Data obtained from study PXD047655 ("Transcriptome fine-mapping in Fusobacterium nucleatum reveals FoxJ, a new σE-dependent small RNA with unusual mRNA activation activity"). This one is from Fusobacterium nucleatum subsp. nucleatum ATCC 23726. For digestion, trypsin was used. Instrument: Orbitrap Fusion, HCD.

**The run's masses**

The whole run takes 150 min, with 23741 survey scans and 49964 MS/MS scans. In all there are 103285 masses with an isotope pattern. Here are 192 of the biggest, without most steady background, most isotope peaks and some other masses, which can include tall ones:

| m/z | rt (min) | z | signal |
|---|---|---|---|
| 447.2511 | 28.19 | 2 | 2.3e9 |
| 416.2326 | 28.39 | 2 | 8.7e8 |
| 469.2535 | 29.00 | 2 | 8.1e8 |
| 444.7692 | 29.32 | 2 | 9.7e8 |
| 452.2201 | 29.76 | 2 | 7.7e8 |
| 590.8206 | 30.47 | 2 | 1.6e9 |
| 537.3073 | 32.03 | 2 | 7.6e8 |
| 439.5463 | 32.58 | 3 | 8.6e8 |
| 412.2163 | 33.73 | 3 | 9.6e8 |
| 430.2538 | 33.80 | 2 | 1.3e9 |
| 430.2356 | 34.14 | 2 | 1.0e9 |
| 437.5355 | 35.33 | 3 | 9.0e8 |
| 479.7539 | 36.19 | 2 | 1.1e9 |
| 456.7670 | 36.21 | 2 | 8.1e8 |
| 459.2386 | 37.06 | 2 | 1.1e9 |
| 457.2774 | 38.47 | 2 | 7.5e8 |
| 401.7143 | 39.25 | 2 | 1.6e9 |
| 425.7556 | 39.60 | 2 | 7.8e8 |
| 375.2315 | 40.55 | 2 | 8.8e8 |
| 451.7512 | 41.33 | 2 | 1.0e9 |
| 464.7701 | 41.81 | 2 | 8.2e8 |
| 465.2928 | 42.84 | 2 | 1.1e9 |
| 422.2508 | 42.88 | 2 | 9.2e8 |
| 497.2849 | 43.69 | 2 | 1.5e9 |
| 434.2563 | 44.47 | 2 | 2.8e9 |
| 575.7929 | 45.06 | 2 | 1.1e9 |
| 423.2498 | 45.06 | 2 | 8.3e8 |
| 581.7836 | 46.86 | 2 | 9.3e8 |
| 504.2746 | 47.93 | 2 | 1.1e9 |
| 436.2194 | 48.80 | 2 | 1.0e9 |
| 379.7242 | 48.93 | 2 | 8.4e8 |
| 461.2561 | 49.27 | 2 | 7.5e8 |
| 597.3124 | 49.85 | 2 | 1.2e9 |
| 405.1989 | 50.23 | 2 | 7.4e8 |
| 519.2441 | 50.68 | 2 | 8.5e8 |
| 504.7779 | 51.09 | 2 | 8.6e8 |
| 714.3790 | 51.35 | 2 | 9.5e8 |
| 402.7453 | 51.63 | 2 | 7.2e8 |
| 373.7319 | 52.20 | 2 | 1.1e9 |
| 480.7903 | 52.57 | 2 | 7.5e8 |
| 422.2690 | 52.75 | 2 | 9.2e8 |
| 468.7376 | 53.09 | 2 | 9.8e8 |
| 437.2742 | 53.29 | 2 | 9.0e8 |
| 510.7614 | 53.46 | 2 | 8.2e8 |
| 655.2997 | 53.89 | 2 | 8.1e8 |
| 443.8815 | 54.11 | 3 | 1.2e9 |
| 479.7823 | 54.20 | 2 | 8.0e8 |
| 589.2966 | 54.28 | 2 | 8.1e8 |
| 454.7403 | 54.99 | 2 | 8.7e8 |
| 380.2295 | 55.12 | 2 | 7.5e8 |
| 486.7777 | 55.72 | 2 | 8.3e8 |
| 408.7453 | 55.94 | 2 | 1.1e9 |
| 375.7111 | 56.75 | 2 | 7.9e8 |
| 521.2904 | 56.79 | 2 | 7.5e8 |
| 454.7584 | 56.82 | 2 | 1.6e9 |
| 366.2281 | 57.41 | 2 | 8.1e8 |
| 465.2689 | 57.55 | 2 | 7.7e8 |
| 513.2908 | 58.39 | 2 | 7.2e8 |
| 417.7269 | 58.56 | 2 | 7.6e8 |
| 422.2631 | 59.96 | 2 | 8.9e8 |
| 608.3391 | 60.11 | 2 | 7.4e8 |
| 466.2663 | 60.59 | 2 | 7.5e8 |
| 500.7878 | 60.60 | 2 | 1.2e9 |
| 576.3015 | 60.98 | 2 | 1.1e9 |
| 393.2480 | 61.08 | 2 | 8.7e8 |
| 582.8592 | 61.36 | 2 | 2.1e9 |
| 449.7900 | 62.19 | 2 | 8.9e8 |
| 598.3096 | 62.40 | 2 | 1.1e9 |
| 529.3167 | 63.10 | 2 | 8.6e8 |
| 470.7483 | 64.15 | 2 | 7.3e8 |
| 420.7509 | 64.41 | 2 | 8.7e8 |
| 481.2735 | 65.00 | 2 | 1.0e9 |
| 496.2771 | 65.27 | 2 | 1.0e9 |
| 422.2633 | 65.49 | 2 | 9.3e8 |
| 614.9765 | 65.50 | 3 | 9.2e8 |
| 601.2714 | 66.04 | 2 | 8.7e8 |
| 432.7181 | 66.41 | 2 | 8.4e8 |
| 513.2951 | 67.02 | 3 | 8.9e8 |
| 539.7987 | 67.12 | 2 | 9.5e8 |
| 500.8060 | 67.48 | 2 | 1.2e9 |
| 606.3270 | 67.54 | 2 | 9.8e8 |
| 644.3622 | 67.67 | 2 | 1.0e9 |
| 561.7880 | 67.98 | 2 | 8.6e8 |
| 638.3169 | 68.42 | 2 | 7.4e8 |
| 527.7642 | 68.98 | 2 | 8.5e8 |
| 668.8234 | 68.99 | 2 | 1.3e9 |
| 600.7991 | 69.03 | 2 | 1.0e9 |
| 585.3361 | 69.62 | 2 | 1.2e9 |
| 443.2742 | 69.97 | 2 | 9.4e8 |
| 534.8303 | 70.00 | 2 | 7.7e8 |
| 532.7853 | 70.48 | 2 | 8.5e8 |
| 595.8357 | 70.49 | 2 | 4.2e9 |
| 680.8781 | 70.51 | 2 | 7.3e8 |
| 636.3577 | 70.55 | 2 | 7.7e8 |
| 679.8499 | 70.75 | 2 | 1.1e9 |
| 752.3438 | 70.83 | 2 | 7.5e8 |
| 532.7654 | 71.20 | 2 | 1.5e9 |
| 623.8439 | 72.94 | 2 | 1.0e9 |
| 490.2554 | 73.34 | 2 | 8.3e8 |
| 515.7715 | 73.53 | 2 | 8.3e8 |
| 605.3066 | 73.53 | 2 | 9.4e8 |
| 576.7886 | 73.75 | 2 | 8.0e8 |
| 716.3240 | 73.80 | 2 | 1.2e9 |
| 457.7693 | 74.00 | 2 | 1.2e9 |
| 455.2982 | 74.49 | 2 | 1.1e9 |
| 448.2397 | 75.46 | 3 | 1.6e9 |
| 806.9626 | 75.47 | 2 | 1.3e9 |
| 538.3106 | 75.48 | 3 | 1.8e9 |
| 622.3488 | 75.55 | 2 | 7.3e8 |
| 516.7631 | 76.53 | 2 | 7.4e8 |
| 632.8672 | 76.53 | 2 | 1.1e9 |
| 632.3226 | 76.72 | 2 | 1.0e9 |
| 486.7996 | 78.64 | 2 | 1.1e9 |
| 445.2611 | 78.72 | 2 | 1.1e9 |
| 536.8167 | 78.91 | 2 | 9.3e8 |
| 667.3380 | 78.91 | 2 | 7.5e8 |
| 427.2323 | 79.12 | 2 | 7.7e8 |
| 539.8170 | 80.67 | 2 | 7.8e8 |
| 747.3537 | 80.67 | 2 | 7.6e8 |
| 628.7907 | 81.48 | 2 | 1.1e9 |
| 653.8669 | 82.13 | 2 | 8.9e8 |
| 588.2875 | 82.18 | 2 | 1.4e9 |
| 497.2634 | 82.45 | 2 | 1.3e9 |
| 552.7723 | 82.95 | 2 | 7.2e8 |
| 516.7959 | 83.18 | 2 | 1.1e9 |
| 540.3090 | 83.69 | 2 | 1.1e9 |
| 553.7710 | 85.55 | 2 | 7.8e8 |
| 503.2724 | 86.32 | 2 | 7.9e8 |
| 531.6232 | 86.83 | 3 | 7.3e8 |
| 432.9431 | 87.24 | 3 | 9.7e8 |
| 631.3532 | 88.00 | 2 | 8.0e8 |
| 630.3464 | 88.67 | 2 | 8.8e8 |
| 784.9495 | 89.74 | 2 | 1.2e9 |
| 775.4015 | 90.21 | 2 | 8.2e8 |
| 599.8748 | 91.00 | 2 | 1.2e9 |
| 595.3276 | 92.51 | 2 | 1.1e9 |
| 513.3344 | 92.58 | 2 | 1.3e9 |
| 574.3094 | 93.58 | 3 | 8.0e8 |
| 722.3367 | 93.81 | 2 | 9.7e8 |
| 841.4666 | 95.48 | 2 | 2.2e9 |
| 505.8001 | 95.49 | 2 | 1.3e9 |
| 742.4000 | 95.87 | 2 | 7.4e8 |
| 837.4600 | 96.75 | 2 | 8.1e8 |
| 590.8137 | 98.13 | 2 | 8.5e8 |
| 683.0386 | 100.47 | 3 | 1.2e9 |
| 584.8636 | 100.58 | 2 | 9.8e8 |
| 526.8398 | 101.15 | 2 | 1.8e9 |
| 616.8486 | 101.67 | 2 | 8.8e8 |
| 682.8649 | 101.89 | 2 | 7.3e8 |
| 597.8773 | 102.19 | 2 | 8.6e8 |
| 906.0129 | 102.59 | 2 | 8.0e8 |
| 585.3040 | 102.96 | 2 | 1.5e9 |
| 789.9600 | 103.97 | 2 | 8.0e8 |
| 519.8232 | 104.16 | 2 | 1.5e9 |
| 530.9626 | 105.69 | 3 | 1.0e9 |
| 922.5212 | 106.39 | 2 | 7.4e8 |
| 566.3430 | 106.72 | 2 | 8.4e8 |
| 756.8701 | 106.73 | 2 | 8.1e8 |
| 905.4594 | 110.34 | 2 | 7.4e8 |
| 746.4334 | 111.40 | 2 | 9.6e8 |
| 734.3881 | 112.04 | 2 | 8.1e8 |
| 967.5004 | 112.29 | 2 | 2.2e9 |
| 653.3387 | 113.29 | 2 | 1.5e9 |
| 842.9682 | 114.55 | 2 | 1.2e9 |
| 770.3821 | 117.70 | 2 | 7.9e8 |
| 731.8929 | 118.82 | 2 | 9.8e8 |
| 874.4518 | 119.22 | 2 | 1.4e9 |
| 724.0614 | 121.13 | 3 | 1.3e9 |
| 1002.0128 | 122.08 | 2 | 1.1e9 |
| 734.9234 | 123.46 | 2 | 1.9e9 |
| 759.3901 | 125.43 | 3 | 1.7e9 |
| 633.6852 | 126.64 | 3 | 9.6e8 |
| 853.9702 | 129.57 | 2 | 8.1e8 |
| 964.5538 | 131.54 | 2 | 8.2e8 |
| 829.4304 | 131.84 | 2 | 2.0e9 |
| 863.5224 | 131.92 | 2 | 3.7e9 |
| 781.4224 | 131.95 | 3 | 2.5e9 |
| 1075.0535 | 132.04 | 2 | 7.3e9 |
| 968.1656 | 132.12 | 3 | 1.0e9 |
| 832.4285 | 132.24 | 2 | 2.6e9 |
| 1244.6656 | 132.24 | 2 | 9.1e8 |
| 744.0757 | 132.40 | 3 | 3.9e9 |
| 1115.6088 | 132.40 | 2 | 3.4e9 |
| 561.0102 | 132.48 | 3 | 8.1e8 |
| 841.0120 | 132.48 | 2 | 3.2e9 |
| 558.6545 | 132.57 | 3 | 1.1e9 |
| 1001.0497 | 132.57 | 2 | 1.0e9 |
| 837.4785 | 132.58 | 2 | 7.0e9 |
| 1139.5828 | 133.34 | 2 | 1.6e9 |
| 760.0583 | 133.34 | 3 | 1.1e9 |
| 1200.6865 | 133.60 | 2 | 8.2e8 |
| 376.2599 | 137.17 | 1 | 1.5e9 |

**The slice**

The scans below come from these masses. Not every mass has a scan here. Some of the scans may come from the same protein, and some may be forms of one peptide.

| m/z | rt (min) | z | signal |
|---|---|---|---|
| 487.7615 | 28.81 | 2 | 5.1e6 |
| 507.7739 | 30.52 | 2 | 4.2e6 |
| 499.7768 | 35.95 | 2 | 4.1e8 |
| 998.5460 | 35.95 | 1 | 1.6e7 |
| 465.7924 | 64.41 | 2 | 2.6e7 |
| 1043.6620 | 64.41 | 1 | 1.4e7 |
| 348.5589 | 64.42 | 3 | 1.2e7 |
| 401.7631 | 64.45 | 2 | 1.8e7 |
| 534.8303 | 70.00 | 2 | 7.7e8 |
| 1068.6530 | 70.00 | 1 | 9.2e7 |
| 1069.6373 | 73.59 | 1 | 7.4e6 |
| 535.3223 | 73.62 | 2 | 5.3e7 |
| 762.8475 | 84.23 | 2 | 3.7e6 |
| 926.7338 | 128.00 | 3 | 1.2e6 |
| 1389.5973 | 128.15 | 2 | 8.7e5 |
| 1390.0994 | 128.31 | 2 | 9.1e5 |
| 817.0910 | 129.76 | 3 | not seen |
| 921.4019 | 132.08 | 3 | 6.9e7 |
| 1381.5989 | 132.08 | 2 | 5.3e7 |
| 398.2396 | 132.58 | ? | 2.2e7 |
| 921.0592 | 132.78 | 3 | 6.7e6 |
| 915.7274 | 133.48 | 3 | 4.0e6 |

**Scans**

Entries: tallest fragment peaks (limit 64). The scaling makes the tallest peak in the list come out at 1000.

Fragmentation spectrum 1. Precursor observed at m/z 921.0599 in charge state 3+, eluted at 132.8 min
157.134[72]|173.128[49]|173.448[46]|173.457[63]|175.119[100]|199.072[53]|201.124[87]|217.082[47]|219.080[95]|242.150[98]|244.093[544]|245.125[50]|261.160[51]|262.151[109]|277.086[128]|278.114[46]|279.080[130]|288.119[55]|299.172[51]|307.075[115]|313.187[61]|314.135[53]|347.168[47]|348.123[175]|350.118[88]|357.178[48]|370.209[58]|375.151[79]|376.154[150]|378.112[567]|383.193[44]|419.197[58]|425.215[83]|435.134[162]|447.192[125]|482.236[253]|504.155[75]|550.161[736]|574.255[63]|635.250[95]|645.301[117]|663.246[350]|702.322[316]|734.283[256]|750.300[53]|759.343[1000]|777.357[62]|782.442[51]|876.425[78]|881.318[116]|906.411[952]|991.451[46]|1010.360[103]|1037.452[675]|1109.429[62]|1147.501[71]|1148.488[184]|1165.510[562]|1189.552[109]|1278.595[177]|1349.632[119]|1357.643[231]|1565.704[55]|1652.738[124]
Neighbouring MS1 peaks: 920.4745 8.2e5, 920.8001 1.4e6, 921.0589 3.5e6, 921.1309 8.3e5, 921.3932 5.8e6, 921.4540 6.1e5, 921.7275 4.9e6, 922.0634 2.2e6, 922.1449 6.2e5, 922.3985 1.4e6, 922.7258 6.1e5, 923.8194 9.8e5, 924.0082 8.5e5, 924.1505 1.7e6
Fragment matches: y1 (175.119) | internal SE-H2O (199.072) | internal SE (217.082) | internal AM[+15.9949] (219.080) | internal IQ (242.150) | internal AGD (244.093) | y2-NH3 (245.125) | y2 (262.151) | internal M[+15.9949]E (277.086) | internal GGY (278.114) | a2 (279.080) | internal SEA (288.119) | b2 (307.075) | internal AIQ (313.187) | internal AM[+15.9949]E (348.123) | a3 (350.118) | internal AGDI (357.178) | internal SSEA (375.151) | internal M[+15.9949]EV (376.154) | b3 (378.112) | y3 (425.215) | b4 (435.134) | internal DIAM[+15.9949] (447.192) | y4 (482.236) | b5 (550.161) | y10-H2O²⁺ (574.255) | a6 (635.250) | y5 (645.301) | b6 (663.246) | y6 (702.322) | b7 (734.283) | y7 (759.343) | b8 (881.318) | y8 (906.411) | b9 (1010.360) | y9 (1037.452) | b10 (1109.429) | y10-H2O (1147.501) | y10-NH3 (1148.488) | y10 (1165.510) | y11 (1278.595) | y12 (1349.632) | y14 (1565.704) | y15 (1652.738)
Interpretation: C[+39.9949]YAGDIAM[+15.9949]EVSSEAIQMFGGYGYSR
Reliability: leaning, 75%
Protein: Acyl-CoA dehydrogenase, C-terminal domain protein (acdA, D5REL3), if the peptide is right

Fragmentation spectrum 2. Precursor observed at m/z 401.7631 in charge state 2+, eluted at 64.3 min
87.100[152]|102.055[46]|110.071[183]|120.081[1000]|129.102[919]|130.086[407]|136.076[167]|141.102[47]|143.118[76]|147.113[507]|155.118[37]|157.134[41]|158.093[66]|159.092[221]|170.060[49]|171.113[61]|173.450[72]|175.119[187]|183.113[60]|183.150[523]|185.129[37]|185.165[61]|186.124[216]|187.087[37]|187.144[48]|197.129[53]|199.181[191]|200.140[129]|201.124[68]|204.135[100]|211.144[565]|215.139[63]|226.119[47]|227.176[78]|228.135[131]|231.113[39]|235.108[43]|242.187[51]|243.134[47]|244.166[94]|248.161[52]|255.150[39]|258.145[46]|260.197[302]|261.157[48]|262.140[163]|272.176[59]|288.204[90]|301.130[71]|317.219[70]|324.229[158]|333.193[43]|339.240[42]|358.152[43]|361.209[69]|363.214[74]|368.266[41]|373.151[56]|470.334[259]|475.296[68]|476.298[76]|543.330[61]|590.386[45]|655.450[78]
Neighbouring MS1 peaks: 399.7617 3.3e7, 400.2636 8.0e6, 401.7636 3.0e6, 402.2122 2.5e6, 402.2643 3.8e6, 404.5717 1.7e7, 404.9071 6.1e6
Fragment matches: Imm-F (120.081) | y1-H2O (129.102) | y1-NH3 (130.086) | y1 (147.113) | b2-H2O (187.087) | y2-H2O (242.187) | y2 (260.197) | internal PII (324.229) | b3 (333.193) | internal KPI (339.240) | y4 (470.334) | b5 (543.330) | y6 (655.450)
Interpretation: FGKPIIK
Reliability: fairly confident, 85%
Protein: Acyl-CoA dehydrogenase, C-terminal domain protein (acdA, D5REL3)

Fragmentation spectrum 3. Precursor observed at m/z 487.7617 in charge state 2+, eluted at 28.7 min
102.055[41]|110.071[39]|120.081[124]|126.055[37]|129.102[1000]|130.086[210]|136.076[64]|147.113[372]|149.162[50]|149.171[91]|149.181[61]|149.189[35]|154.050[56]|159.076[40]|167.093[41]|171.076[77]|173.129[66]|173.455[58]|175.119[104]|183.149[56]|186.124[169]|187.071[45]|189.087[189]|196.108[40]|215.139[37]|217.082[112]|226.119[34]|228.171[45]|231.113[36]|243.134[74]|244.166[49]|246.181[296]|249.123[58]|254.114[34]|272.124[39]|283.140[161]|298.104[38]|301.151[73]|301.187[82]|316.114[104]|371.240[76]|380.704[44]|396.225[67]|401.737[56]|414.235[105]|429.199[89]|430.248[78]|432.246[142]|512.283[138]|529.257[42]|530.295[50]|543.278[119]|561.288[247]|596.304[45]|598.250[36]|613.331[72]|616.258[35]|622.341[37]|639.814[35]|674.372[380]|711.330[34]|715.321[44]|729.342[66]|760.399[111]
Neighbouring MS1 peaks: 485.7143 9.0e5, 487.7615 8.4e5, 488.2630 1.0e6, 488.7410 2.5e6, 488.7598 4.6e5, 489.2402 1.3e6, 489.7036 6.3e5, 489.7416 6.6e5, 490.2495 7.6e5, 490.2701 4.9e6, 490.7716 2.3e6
Fragment matches: Imm-E (102.055) | y1-H2O (129.102) | y1-NH3 (130.086) | y1 (147.113) | y2-H2O (228.171) | y2 (246.181) | b3-H2O (283.140) | internal EGE-H2O (298.104) | b3 (301.151) | internal EGE (316.114) | b4-H2O (396.225) | y7²⁺ (401.737) | b4 (414.235) | internal IEGE (429.199) | y8²⁺ (430.248) | y4 (432.246) | b5 (543.278) | y5 (561.288) | y6 (674.372) | b7-H2O (711.330) | b7 (729.342)
Interpretation: DGKIEGEVK
Reliability: confident, 99%
Protein: MORN repeat protein (HMPREF0397_1065, D5RCY0)

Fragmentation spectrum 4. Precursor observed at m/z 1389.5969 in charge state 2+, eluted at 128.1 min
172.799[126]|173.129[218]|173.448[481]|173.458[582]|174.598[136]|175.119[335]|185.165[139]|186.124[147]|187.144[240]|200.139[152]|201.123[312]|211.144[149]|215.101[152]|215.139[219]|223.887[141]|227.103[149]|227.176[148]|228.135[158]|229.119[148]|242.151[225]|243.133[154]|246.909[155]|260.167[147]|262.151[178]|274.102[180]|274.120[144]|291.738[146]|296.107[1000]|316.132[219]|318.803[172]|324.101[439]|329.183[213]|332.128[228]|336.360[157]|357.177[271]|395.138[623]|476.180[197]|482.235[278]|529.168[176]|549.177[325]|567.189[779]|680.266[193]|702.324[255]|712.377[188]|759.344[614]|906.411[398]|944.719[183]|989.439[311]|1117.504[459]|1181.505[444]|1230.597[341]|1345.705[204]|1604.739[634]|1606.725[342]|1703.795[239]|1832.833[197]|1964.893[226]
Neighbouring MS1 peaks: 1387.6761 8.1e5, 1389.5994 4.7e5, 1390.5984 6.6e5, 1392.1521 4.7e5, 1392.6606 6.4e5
Fragment matches: y1 (175.119) | y2 (262.151) | a2 (296.107) | b2 (324.101) | internal AME (332.128) | internal AGDI (357.177) | b3 (395.138) | y4 (482.235) | b5-H2O (549.177) | b5 (567.189) | b6 (680.266) | y6 (702.324) | y7 (759.344) | y8 (906.411) | y10-CH4SO (1117.504) | y10 (1181.505) | y11-CH4SO (1230.597) | y15-CH4SO (1604.739) | y16-CH4SO (1703.795)
Interpretation: C[+57.0215]YAGDIAMEVSSEAIQM[+15.9949]FGGYGYSR
Reliability: fairly confident, 85%
Protein: Acyl-CoA dehydrogenase, C-terminal domain protein (acdA, D5REL3)

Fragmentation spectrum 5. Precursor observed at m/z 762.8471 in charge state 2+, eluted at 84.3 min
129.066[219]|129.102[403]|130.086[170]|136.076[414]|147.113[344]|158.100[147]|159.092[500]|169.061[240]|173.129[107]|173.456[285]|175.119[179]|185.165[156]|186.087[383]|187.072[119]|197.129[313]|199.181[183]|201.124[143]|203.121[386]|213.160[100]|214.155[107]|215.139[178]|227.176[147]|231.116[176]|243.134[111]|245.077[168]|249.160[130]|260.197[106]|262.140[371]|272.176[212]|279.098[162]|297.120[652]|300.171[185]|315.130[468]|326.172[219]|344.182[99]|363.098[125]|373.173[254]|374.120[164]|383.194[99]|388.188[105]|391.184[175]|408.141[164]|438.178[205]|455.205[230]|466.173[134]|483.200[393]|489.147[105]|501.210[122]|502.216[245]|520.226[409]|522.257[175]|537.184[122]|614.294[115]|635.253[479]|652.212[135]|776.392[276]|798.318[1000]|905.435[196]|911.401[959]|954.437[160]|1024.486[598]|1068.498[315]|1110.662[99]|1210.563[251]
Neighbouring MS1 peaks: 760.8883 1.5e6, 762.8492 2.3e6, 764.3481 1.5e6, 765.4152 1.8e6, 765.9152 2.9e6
Fragment matches: y1-H2O (129.102) | y1-NH3 (130.086) | Imm-Y (136.076) | y1 (147.113) | Imm-W (159.092) | b2-H2O (169.061) | internal GQ (186.087) | b2 (187.072) | internal LI-CO (199.181) | internal LI (227.176) | internal DE (245.077) | y2 (262.140) | internal WL-CO (272.176) | internal YD (279.098) | b3-H2O (297.120) | internal WL (300.171) | b3 (315.130) | y3-H2O (373.173) | internal DEE (374.120) | y3 (391.184) | internal YDE (408.141) | b4-H2O (483.200) | internal DEED (489.147) | b4 (501.210) | y4-H2O (502.216) | y4 (520.226) | internal YDEE (537.184) | b5 (614.294) | y5 (635.253) | y6 (798.318) | y7 (911.401) | y8 (1024.486) | y9 (1210.563)
Interpretation: EGQWLIYDEEDK
Reliability: confident, 99%
Protein: MORN repeat protein (HMPREF0397_1065, D5RCY0)

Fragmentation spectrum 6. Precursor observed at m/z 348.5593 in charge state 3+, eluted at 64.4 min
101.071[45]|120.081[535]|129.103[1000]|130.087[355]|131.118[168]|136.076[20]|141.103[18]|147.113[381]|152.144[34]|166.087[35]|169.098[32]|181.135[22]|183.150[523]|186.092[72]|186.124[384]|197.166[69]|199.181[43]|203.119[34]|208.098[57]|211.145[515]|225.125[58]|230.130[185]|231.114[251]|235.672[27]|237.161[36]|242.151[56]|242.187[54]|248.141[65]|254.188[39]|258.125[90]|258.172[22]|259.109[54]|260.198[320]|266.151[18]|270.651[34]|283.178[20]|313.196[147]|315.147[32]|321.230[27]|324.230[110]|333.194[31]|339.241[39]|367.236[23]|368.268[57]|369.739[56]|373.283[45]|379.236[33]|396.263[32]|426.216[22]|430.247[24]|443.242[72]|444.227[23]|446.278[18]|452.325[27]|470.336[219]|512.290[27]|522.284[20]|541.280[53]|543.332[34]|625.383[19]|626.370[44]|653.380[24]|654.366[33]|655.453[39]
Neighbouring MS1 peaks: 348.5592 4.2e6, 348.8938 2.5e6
Relative to scan 2, the neutral mass is about 241.14 Da heavier. The two peak together, so the shorter may have broken off the longer in the ion source. Shared peaks include that scan's y1, y2, y4 and y6.
Fragment matches: Imm-Q (101.071) | Imm-F (120.081) | y1-H2O (129.103) | y1-NH3 (130.087) | y1 (147.113) | b2-NH3 (225.125) | y4²⁺ (235.672) | b2 (242.151) | y2-H2O (242.187) | y2 (260.198) | internal GKP (283.178) | internal PII (324.230) | internal FGK (333.194) | internal KPI (339.241) | y3 (373.283) | internal GKPI (396.263) | internal FGKP (430.247) | y4-H2O (452.325) | y4 (470.336) | b6-H2O (653.380) | b6-NH3 (654.366) | y6 (655.453)
Interpretation: IQFGKPIIK
Reliability: confident, 99%
Protein: Acyl-CoA dehydrogenase, C-terminal domain protein (acdA, D5REL3)

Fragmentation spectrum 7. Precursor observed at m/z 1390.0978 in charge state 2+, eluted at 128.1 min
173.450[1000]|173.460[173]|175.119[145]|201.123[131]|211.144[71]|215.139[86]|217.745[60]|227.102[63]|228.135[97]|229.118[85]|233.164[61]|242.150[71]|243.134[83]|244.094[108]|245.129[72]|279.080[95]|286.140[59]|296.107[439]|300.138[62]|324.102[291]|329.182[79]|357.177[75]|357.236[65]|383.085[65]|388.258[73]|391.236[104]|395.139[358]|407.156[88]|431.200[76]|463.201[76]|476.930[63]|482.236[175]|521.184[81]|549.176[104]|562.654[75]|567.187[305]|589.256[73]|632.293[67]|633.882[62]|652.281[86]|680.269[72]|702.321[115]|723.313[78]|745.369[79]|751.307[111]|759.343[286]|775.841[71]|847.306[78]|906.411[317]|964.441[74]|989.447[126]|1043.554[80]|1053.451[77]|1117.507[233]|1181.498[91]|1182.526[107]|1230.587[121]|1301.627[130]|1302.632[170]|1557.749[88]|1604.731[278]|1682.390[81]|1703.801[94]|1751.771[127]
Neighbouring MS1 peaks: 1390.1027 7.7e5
Fragment matches: y1 (175.119) | internal AGD (244.094) | internal GDI (286.140) | a2 (296.107) | b2 (324.102) | internal AGDI (357.177) | b3 (395.139) | internal YAGD (407.156) | internal DIAM (431.200) | y4 (482.236) | b5-H2O (549.176) | b5 (567.187) | a6 (652.281) | b6 (680.269) | y6 (702.321) | a7 (723.313) | b7 (751.307) | y7 (759.343) | y8 (906.411) | y9-CH4SO (989.447) | y9 (1053.451) | y10-CH4SO (1117.507) | y10 (1181.498) | y11-CH4SO (1230.587) | y12-CH4SO (1301.627) | y12-CH4SO iso1 (1302.632) | y15-CH4SO (1604.731) | y16-CH4SO (1703.801)
Interpretation: C[+57.0215]YAGDIAMEVSSEAIQM[+15.9949]FGGYGYSR at M+1
Reliability: confident, 98%
Protein: Acyl-CoA dehydrogenase, C-terminal domain protein (acdA, D5REL3)

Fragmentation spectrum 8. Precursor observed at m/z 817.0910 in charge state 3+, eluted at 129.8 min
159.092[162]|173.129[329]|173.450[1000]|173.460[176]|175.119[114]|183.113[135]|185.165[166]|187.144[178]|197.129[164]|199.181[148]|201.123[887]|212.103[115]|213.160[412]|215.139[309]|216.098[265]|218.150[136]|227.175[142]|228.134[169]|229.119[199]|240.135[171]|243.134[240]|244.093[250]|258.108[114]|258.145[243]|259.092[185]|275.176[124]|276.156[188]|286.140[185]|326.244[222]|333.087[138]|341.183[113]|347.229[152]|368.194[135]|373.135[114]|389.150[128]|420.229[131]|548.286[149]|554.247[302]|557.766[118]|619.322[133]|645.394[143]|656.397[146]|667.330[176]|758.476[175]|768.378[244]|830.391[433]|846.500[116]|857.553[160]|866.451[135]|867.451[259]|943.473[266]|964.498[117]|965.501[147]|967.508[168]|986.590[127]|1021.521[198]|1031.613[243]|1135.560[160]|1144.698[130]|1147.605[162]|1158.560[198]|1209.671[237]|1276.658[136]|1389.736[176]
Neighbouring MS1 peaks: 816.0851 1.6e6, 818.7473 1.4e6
Fragment matches: a2 (173.129) | b2-H2O (183.113) | b2 (201.123) | y2-H2O (258.145) | y2 (276.156) | internal LDG (286.140) | internal NGPV (368.194) | y4 (554.247) | y5 (667.330) | y6 (768.378) | y7 (867.451) | y8 (964.498) | y8 iso1 (965.501) | y9 (1021.521) | y10 (1135.560) | y21-NH3²⁺ (1158.560)
Interpretation: ISTTFSYLDGLLNGPVTIYDEK at M+3
Reliability: fairly confident, 90%
Protein: MORN repeat protein (HMPREF0397_1065, D5RCY0)

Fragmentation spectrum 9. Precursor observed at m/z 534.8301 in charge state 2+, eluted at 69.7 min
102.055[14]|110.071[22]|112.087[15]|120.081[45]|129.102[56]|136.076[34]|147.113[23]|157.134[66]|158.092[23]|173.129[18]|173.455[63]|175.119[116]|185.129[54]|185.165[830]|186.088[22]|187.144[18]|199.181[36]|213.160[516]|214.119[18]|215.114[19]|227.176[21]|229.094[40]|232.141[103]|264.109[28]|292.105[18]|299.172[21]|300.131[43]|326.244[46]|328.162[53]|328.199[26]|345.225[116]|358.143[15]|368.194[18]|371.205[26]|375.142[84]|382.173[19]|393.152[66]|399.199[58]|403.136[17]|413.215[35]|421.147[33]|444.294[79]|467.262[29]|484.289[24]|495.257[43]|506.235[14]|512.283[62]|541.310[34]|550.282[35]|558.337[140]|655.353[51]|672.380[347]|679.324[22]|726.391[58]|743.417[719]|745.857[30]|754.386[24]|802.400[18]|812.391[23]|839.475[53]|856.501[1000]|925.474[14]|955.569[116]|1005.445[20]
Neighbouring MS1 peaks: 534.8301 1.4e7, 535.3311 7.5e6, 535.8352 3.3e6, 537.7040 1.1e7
Fragment matches: Imm-R-NH3 (112.087) | internal IA-CO (157.134) | y1-NH3 (158.092) | y1 (175.119) | internal IA (185.129) | a2 (185.165) | internal AN (186.088) | b2 (213.160) | internal NV (214.119) | y2-NH3 (215.114) | internal NN (229.094) | y2 (232.141) | internal IAN (299.172) | internal ANN (300.131) | b3 (326.244) | internal NNV (328.162) | y3-NH3 (328.199) | y3 (345.225) | internal ANNV (399.199) | internal IANN (413.215) | y4 (444.294) | y5-NH3 (541.310) | y5 (558.337) | y6-NH3 (655.353) | y6 (672.380) | y7-NH3 (726.391) | y7 (743.417) | y8-NH3 (839.475) | y8 (856.501) | y9 (955.569)
Interpretation: IVIANNVIGR
Reliability: confident, 99%
Protein: Acyl-CoA dehydrogenase, C-terminal domain protein (acdA, D5REL3)

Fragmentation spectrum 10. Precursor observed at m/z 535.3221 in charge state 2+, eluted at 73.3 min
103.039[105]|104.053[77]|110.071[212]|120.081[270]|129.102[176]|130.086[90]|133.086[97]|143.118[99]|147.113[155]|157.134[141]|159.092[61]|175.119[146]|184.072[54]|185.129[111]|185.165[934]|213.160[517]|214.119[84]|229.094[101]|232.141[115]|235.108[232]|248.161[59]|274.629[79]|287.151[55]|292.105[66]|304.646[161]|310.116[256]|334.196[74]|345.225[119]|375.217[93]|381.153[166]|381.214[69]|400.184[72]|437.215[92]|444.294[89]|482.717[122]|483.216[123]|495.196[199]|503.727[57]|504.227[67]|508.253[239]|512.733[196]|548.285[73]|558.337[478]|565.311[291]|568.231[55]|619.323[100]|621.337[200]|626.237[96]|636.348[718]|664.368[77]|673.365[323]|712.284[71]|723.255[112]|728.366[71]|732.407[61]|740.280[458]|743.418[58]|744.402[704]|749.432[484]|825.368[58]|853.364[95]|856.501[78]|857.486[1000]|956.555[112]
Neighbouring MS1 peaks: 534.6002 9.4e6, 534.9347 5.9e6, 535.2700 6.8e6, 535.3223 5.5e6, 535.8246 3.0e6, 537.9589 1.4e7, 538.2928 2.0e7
Against scan 9, this peptide measures about 0.98 Da heavier. Recurring here: that scan's b2, y1, y2, y3, y4 and y5. Moved by the same mass: that scan's y6 to 673.365, y7 to 744.402, y8 to 857.486, y9 to 956.555.
Fragment matches: y1 (175.119) | a2 (185.165) | b2 (213.160) | y2 (232.141) | y3 (345.225) | internal AN[+0.9840]NV (400.184) | y4 (444.294) | y5 (558.337) | y6 (673.365) | y7 (744.402) | y8 (857.486) | y9 (956.555)
Interpretation: IVIAN[+0.9840]NVIGR
Reliability: confident, 98%
Protein: Acyl-CoA dehydrogenase, C-terminal domain protein (acdA, D5REL3)

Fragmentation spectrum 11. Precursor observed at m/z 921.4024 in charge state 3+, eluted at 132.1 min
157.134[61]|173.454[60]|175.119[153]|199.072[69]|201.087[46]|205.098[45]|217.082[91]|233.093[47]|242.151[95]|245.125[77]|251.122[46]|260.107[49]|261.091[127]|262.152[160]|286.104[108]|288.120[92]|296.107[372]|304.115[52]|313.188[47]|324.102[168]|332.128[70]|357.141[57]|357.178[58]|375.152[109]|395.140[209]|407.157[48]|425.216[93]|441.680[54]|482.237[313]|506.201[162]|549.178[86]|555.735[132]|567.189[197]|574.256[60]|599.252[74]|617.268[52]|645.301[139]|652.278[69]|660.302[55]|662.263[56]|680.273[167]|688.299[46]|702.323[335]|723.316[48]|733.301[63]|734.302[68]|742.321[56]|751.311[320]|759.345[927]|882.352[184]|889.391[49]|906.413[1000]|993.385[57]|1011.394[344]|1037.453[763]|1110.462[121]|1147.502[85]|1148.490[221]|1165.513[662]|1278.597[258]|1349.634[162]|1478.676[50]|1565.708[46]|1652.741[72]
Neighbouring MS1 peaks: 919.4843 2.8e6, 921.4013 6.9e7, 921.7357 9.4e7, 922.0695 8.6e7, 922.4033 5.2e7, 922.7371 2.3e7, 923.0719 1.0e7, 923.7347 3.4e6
Against scan 4, this peptide measures about 15.99 Da lighter. Recurring here: that scan's b5, b6, y1, y2, y4, y6, y7 and y8. Shifted by that mass: scan 4's y10 to 1165.513.
Fragment matches: y1 (175.119) | internal SE-H2O (199.072) | internal EA (201.087) | internal FG (205.098) | internal SE (217.082) | internal IQ (242.151) | y2-NH3 (245.125) | internal QM (260.107) | internal ME (261.091) | y2 (262.152) | internal SSE-H2O (286.104) | internal SEA (288.120) | a2 (296.107) | internal SSE (304.115) | internal AIQ (313.188) | b2 (324.102) | internal AME (332.128) | internal AGDI (357.178) | internal SSEA (375.152) | b3 (395.140) | internal YAGD (407.157) | y3 (425.216) | y4 (482.237) | b5-H2O (549.178) | b5 (567.189) | y10-H2O²⁺ (574.256) | y5 (645.301) | a6 (652.278) | b6-H2O (662.263) | b6 (680.273) | y6 (702.323) | a7 (723.316) | b7-H2O (733.301) | y7-NH3 (742.321) | b7 (751.311) | y7 (759.345) | b8 (882.352) | y8-NH3 (889.391) | y8 (906.413) | b9-H2O (993.385) | b9 (1011.394) | y9 (1037.453) | b10 (1110.462) | y10-H2O (1147.502) | y10-NH3 (1148.490) | y10 (1165.513) | y11 (1278.597) | y12 (1349.634) | y13 (1478.676) | y14 (1565.708) | y15 (1652.741)
Interpretation: C[+57.0215]YAGDIAMEVSSEAIQMFGGYGYSR
Reliability: confident, 99%
Protein: Acyl-CoA dehydrogenase, C-terminal domain protein (acdA, D5REL3)

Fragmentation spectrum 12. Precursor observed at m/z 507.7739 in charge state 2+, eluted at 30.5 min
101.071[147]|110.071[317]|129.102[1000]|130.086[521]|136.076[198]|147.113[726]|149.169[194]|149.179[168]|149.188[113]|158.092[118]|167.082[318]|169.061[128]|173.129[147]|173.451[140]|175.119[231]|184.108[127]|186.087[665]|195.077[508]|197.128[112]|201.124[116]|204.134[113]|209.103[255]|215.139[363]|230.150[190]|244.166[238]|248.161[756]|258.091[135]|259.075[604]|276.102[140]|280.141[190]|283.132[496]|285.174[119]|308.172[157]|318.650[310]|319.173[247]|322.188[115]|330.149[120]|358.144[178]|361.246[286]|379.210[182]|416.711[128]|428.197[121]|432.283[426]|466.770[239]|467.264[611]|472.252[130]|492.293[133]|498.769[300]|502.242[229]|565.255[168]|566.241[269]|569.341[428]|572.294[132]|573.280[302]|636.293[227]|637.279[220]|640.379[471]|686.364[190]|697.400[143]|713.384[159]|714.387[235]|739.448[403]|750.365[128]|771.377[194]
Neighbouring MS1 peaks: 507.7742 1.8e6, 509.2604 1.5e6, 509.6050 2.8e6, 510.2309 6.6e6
Fragment matches: a1 (101.071) | Imm-H (110.071) | y1-H2O (129.102) | y1-NH3 (130.086) | y1 (147.113) | internal LT-H2O (197.128) | internal AH (209.103) | internal LT (215.139) | y2-H2O (230.150) | y2 (248.161) | b2-H2O (258.091) | b2-NH3 (259.075) | b2 (276.102) | internal AHA (280.141) | b5-H2O²⁺ (283.132) | y5²⁺ (285.174) | internal VAH (308.172) | b6-H2O²⁺ (318.650) | internal HAL (322.188) | b3-NH3 (358.144) | y3 (361.246) | internal VAHA (379.210) | b4-H2O (428.197) | y4 (432.283) | p-H2O²⁺ (498.769) | b5-H2O (565.255) | b5-NH3 (566.241) | y5 (569.341) | b6-H2O (636.293) | b6-NH3 (637.279) | y6 (640.379) | y7 (739.448) | b7-NH3 (750.365)
Interpretation: QM[+15.9949]VAHALTK
Reliability: confident, 99%
Protein: Acyl-CoA dehydrogenase, C-terminal domain protein (acdA, D5REL3)

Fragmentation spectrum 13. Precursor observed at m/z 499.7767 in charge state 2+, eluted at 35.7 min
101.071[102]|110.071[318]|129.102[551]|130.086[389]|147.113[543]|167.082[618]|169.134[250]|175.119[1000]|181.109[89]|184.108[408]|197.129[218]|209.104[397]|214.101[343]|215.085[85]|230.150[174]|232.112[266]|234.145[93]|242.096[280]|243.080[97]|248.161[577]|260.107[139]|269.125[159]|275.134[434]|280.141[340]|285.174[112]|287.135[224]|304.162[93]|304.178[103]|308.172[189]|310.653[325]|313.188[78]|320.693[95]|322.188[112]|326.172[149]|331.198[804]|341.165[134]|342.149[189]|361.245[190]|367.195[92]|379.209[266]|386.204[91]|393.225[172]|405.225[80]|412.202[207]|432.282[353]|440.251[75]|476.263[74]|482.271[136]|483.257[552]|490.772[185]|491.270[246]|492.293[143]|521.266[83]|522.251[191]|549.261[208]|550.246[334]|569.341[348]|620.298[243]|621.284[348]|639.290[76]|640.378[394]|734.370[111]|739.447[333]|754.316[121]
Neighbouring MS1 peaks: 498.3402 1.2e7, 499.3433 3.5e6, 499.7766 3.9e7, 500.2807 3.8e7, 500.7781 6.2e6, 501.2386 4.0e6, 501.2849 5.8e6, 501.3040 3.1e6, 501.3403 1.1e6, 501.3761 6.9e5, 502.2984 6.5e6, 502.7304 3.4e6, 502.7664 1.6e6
Compared with scan 12, this peptide measures about 15.99 Da lighter. Recurring here: scan 12's y1, y2, y3, y4, y5, y5²⁺, y6 and y7. Shifted by that mass: scan 12's b2 to 260.107.
Fragment matches: a1 (101.071) | Imm-H (110.071) | y1-H2O (129.102) | y1-NH3 (130.086) | y1 (147.113) | internal AH-CO (181.109) | internal AH (209.104) | y2-H2O (230.150) | a2 (232.112) | b2-H2O (242.096) | b2-NH3 (243.080) | y2 (248.161) | b2 (260.107) | b5-H2O²⁺ (275.134) | internal AHA (280.141) | y5²⁺ (285.174) | internal VAH (308.172) | b6-H2O²⁺ (310.653) | y6²⁺ (320.693) | internal HAL (322.188) | b3-H2O (341.165) | b3-NH3 (342.149) | y3 (361.245) | b7-H2O²⁺ (367.195) | internal VAHA (379.209) | internal AHAL (393.225) | b4-H2O (412.202) | y4 (432.282) | p-H2O²⁺ (490.772) | b5-H2O (549.261) | b5-NH3 (550.246) | y5 (569.341) | b6-H2O (620.298) | b6-NH3 (621.284) | y6 (640.378) | b7-NH3 (734.370) | y7 (739.447)
Interpretation: QMVAHALTK
Reliability: confident, 99%
Protein: Acyl-CoA dehydrogenase, C-terminal domain protein (acdA, D5REL3)

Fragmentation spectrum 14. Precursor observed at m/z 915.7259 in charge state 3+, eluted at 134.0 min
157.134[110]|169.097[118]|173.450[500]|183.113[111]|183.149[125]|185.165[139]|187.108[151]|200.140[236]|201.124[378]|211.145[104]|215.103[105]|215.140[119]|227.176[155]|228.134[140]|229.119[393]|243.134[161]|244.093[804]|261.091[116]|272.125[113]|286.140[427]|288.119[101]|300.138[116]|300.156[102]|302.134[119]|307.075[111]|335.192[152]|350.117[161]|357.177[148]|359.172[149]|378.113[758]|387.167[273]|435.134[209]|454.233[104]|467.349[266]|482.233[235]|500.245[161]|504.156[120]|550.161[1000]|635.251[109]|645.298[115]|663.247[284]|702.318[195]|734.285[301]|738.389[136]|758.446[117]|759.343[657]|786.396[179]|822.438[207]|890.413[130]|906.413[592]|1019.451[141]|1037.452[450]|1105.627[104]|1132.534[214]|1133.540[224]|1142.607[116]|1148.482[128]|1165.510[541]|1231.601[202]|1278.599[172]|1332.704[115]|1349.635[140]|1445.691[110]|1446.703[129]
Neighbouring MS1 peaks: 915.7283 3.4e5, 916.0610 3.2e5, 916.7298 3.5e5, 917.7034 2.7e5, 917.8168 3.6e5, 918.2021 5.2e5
Against scan 11, this peptide measures about 17.03 Da lighter. Recurring here: scan 11's y5, y6, y7, y8, y9, y10, y11 and y12. Moved by the same mass: scan 11's b2 to 307.075, b3 to 378.113, b5 to 550.161, b6 to 663.247, b7 to 734.285.
Fragment matches: internal VS-H2O (169.097) | internal VS (187.108) | internal DI-CO (201.124) | internal DI (229.119) | internal AGD (244.093) | internal ME (261.091) | internal GDI (286.140) | internal SEA (288.119) | internal DIA (300.156) | b2 (307.075) | a3 (350.117) | internal AGDI (357.177) | b3 (378.113) | b4 (435.134) | y4 (482.233) | b5 (550.161) | a6 (635.251) | y5 (645.298) | b6 (663.247) | y6 (702.318) | b7 (734.285) | y7 (759.343) | y8 (906.413) | y9-H2O (1019.451) | y9 (1037.452) | y10-NH3 (1148.482) | y10 (1165.510) | y11 (1278.599) | y12 (1349.635)
Interpretation: C[+39.9949]YAGDIAMEVSSEAIQMFGGYGYSR
Reliability: leaning, 75%
Protein: Acyl-CoA dehydrogenase, C-terminal domain protein (acdA, D5REL3), if the peptide is right

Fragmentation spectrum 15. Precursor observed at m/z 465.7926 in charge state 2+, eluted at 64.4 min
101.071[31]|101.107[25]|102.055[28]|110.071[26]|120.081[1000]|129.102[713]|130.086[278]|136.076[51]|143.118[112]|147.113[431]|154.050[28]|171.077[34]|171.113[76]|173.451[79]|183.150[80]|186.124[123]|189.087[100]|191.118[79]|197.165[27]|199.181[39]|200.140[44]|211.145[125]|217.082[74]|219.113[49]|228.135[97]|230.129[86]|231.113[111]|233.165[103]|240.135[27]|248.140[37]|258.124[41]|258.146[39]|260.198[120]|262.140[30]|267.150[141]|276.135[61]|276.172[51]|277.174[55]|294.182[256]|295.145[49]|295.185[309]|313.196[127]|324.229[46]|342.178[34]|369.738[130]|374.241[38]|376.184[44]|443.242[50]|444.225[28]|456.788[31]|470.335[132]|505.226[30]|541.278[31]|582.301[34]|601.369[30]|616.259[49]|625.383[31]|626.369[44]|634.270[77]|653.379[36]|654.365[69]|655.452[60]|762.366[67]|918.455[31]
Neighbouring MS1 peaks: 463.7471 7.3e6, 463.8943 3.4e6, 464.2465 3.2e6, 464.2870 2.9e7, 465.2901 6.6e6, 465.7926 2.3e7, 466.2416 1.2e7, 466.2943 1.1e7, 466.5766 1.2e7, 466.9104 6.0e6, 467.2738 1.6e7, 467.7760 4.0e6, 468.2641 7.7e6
Relative to scan 6, the neutral mass is about 113.09 Da lighter. The two peak together, so the shorter may have broken off the longer in the ion source. The peaks in common include that scan's y1, y2, y4 and y6.
Fragment matches: a1 (101.071) | Imm-K (101.107) | Imm-F (120.081) | y1-H2O (129.102) | y1-NH3 (130.086) | y1 (147.113) | a2 (248.140) | b2-H2O (258.124) | y2 (260.198) | b2 (276.135) | internal PII (324.229) | b4-H2O (443.242) | b4-NH3 (444.225) | p-H2O²⁺ (456.788) | y4 (470.335) | b5-NH3 (541.278) | b6-H2O (653.379) | b6-NH3 (654.365) | y6 (655.452)
Interpretation: QFGKPIIK
Reliability: fairly confident, 95%
Protein: Acyl-CoA dehydrogenase, C-terminal domain protein (acdA, D5REL3)

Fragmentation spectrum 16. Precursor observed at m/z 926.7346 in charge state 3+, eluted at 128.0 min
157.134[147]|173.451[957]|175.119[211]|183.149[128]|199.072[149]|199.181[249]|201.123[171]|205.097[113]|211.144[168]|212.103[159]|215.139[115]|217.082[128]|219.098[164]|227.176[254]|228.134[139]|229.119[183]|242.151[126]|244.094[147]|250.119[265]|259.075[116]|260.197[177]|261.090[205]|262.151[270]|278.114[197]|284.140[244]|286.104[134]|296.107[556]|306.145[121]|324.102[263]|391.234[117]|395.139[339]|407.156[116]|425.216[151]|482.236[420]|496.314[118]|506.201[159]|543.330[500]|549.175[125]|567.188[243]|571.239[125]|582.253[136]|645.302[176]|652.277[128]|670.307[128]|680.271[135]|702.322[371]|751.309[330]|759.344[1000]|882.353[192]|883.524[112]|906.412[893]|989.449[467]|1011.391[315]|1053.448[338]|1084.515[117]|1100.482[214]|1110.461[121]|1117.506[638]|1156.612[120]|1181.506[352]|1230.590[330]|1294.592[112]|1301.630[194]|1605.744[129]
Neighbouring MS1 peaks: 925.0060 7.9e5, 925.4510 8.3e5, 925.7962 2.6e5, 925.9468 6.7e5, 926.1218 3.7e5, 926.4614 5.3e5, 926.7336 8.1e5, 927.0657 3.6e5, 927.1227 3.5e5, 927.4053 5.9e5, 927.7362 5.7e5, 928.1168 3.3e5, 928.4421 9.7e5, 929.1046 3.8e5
Same neutral mass as scan 4, at another charge and at about the same time. Recurring here: scan 4's b6, y1, y2, y4, y6, y7, y8 and y10.
Fragment matches: y1 (175.119) | internal SE-H2O (199.072) | internal DI-CO (201.123) | internal FG (205.097) | internal SE (217.082) | internal DI (229.119) | internal IQ (242.151) | internal AGD (244.094) | internal ME (261.090) | y2 (262.151) | internal GGY (278.114) | a2 (296.107) | b2 (324.102) | b3 (395.139) | internal YAGD (407.156) | y3 (425.216) | y4 (482.236) | b5-H2O (549.175) | b5 (567.188) | y10-H2O²⁺ (582.253) | y5 (645.302) | a6 (652.277) | b6 (680.271) | y6 (702.322) | b7 (751.309) | y7 (759.344) | b8 (882.353) | y8 (906.412) | y9-CH4SO (989.449) | b9 (1011.391) | y9 (1053.448) | b10 (1110.461) | y10-CH4SO (1117.506) | y10 (1181.506) | y11-CH4SO (1230.590) | y11 (1294.592) | y12-CH4SO (1301.630)
Interpretation: C[+57.0215]YAGDIAMEVSSEAIQM[+15.9949]FGGYGYSR
Reliability: confident, 99%
Protein: Acyl-CoA dehydrogenase, C-terminal domain protein (acdA, D5REL3)

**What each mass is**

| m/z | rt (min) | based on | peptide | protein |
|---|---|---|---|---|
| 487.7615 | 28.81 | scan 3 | DGKIEGEVK | MORN repeat protein (D5RCY0) |
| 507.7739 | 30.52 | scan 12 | QM[+15.9949]VAHALTK | acdA |
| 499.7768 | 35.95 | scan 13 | QMVAHALTK | acdA |
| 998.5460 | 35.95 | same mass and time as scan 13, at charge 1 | QMVAHALTK | acdA |
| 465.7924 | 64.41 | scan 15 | QFGKPIIK | acdA |
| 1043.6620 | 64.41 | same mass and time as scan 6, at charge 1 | IQFGKPIIK | acdA |
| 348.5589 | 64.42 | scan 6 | IQFGKPIIK | acdA |
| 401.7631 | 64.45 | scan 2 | FGKPIIK | acdA |
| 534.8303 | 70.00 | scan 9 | IVIANNVIGR | acdA |
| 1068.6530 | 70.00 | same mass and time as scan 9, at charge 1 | IVIANNVIGR | acdA |
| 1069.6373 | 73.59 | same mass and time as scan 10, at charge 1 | IVIAN[+0.9840]NVIGR | acdA |
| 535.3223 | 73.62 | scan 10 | IVIAN[+0.9840]NVIGR | acdA |
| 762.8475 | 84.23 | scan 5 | EGQWLIYDEEDK | MORN repeat protein (D5RCY0) |
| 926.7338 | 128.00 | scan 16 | C[+57.0215]YAGDIAMEVSSEAIQM[+15.9949]FGGYGYSR | acdA |
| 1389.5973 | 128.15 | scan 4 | C[+57.0215]YAGDIAMEVSSEAIQM[+15.9949]FGGYGYSR | acdA |
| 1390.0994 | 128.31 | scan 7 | C[+57.0215]YAGDIAMEVSSEAIQM[+15.9949]FGGYGYSR at M+1 | acdA |
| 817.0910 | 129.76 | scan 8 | ISTTFSYLDGLLNGPVTIYDEK at M+3 | MORN repeat protein (D5RCY0) |
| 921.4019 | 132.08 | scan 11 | C[+57.0215]YAGDIAMEVSSEAIQMFGGYGYSR | acdA |
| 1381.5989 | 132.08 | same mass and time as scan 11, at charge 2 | C[+57.0215]YAGDIAMEVSSEAIQMFGGYGYSR | acdA |
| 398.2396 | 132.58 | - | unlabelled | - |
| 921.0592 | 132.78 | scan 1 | C[+39.9949]YAGDIAM[+15.9949]EVSSEAIQMFGGYGYSR (uncertain) | acdA, if the peptide is right |
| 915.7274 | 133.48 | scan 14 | C[+39.9949]YAGDIAMEVSSEAIQMFGGYGYSR (uncertain) | acdA, if the peptide is right |

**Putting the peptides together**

- Scans 2, 4, 6, 7, 9, 10, 11, 12, 13, 15 and 16: 6 peptides of Acyl-CoA dehydrogenase, C-terminal domain protein (acdA, D5REL3). These scans cover residues 267-275, 295-303, 319-343 and 369-378 of its 378 residues. Scans 1 and 14 may belong here too.
- Scans 3, 5 and 8: 3 peptides of MORN repeat protein (HMPREF0397_1065, D5RCY0). These scans cover residues 68-76, 197-208 and 546-567 of its 606 residues.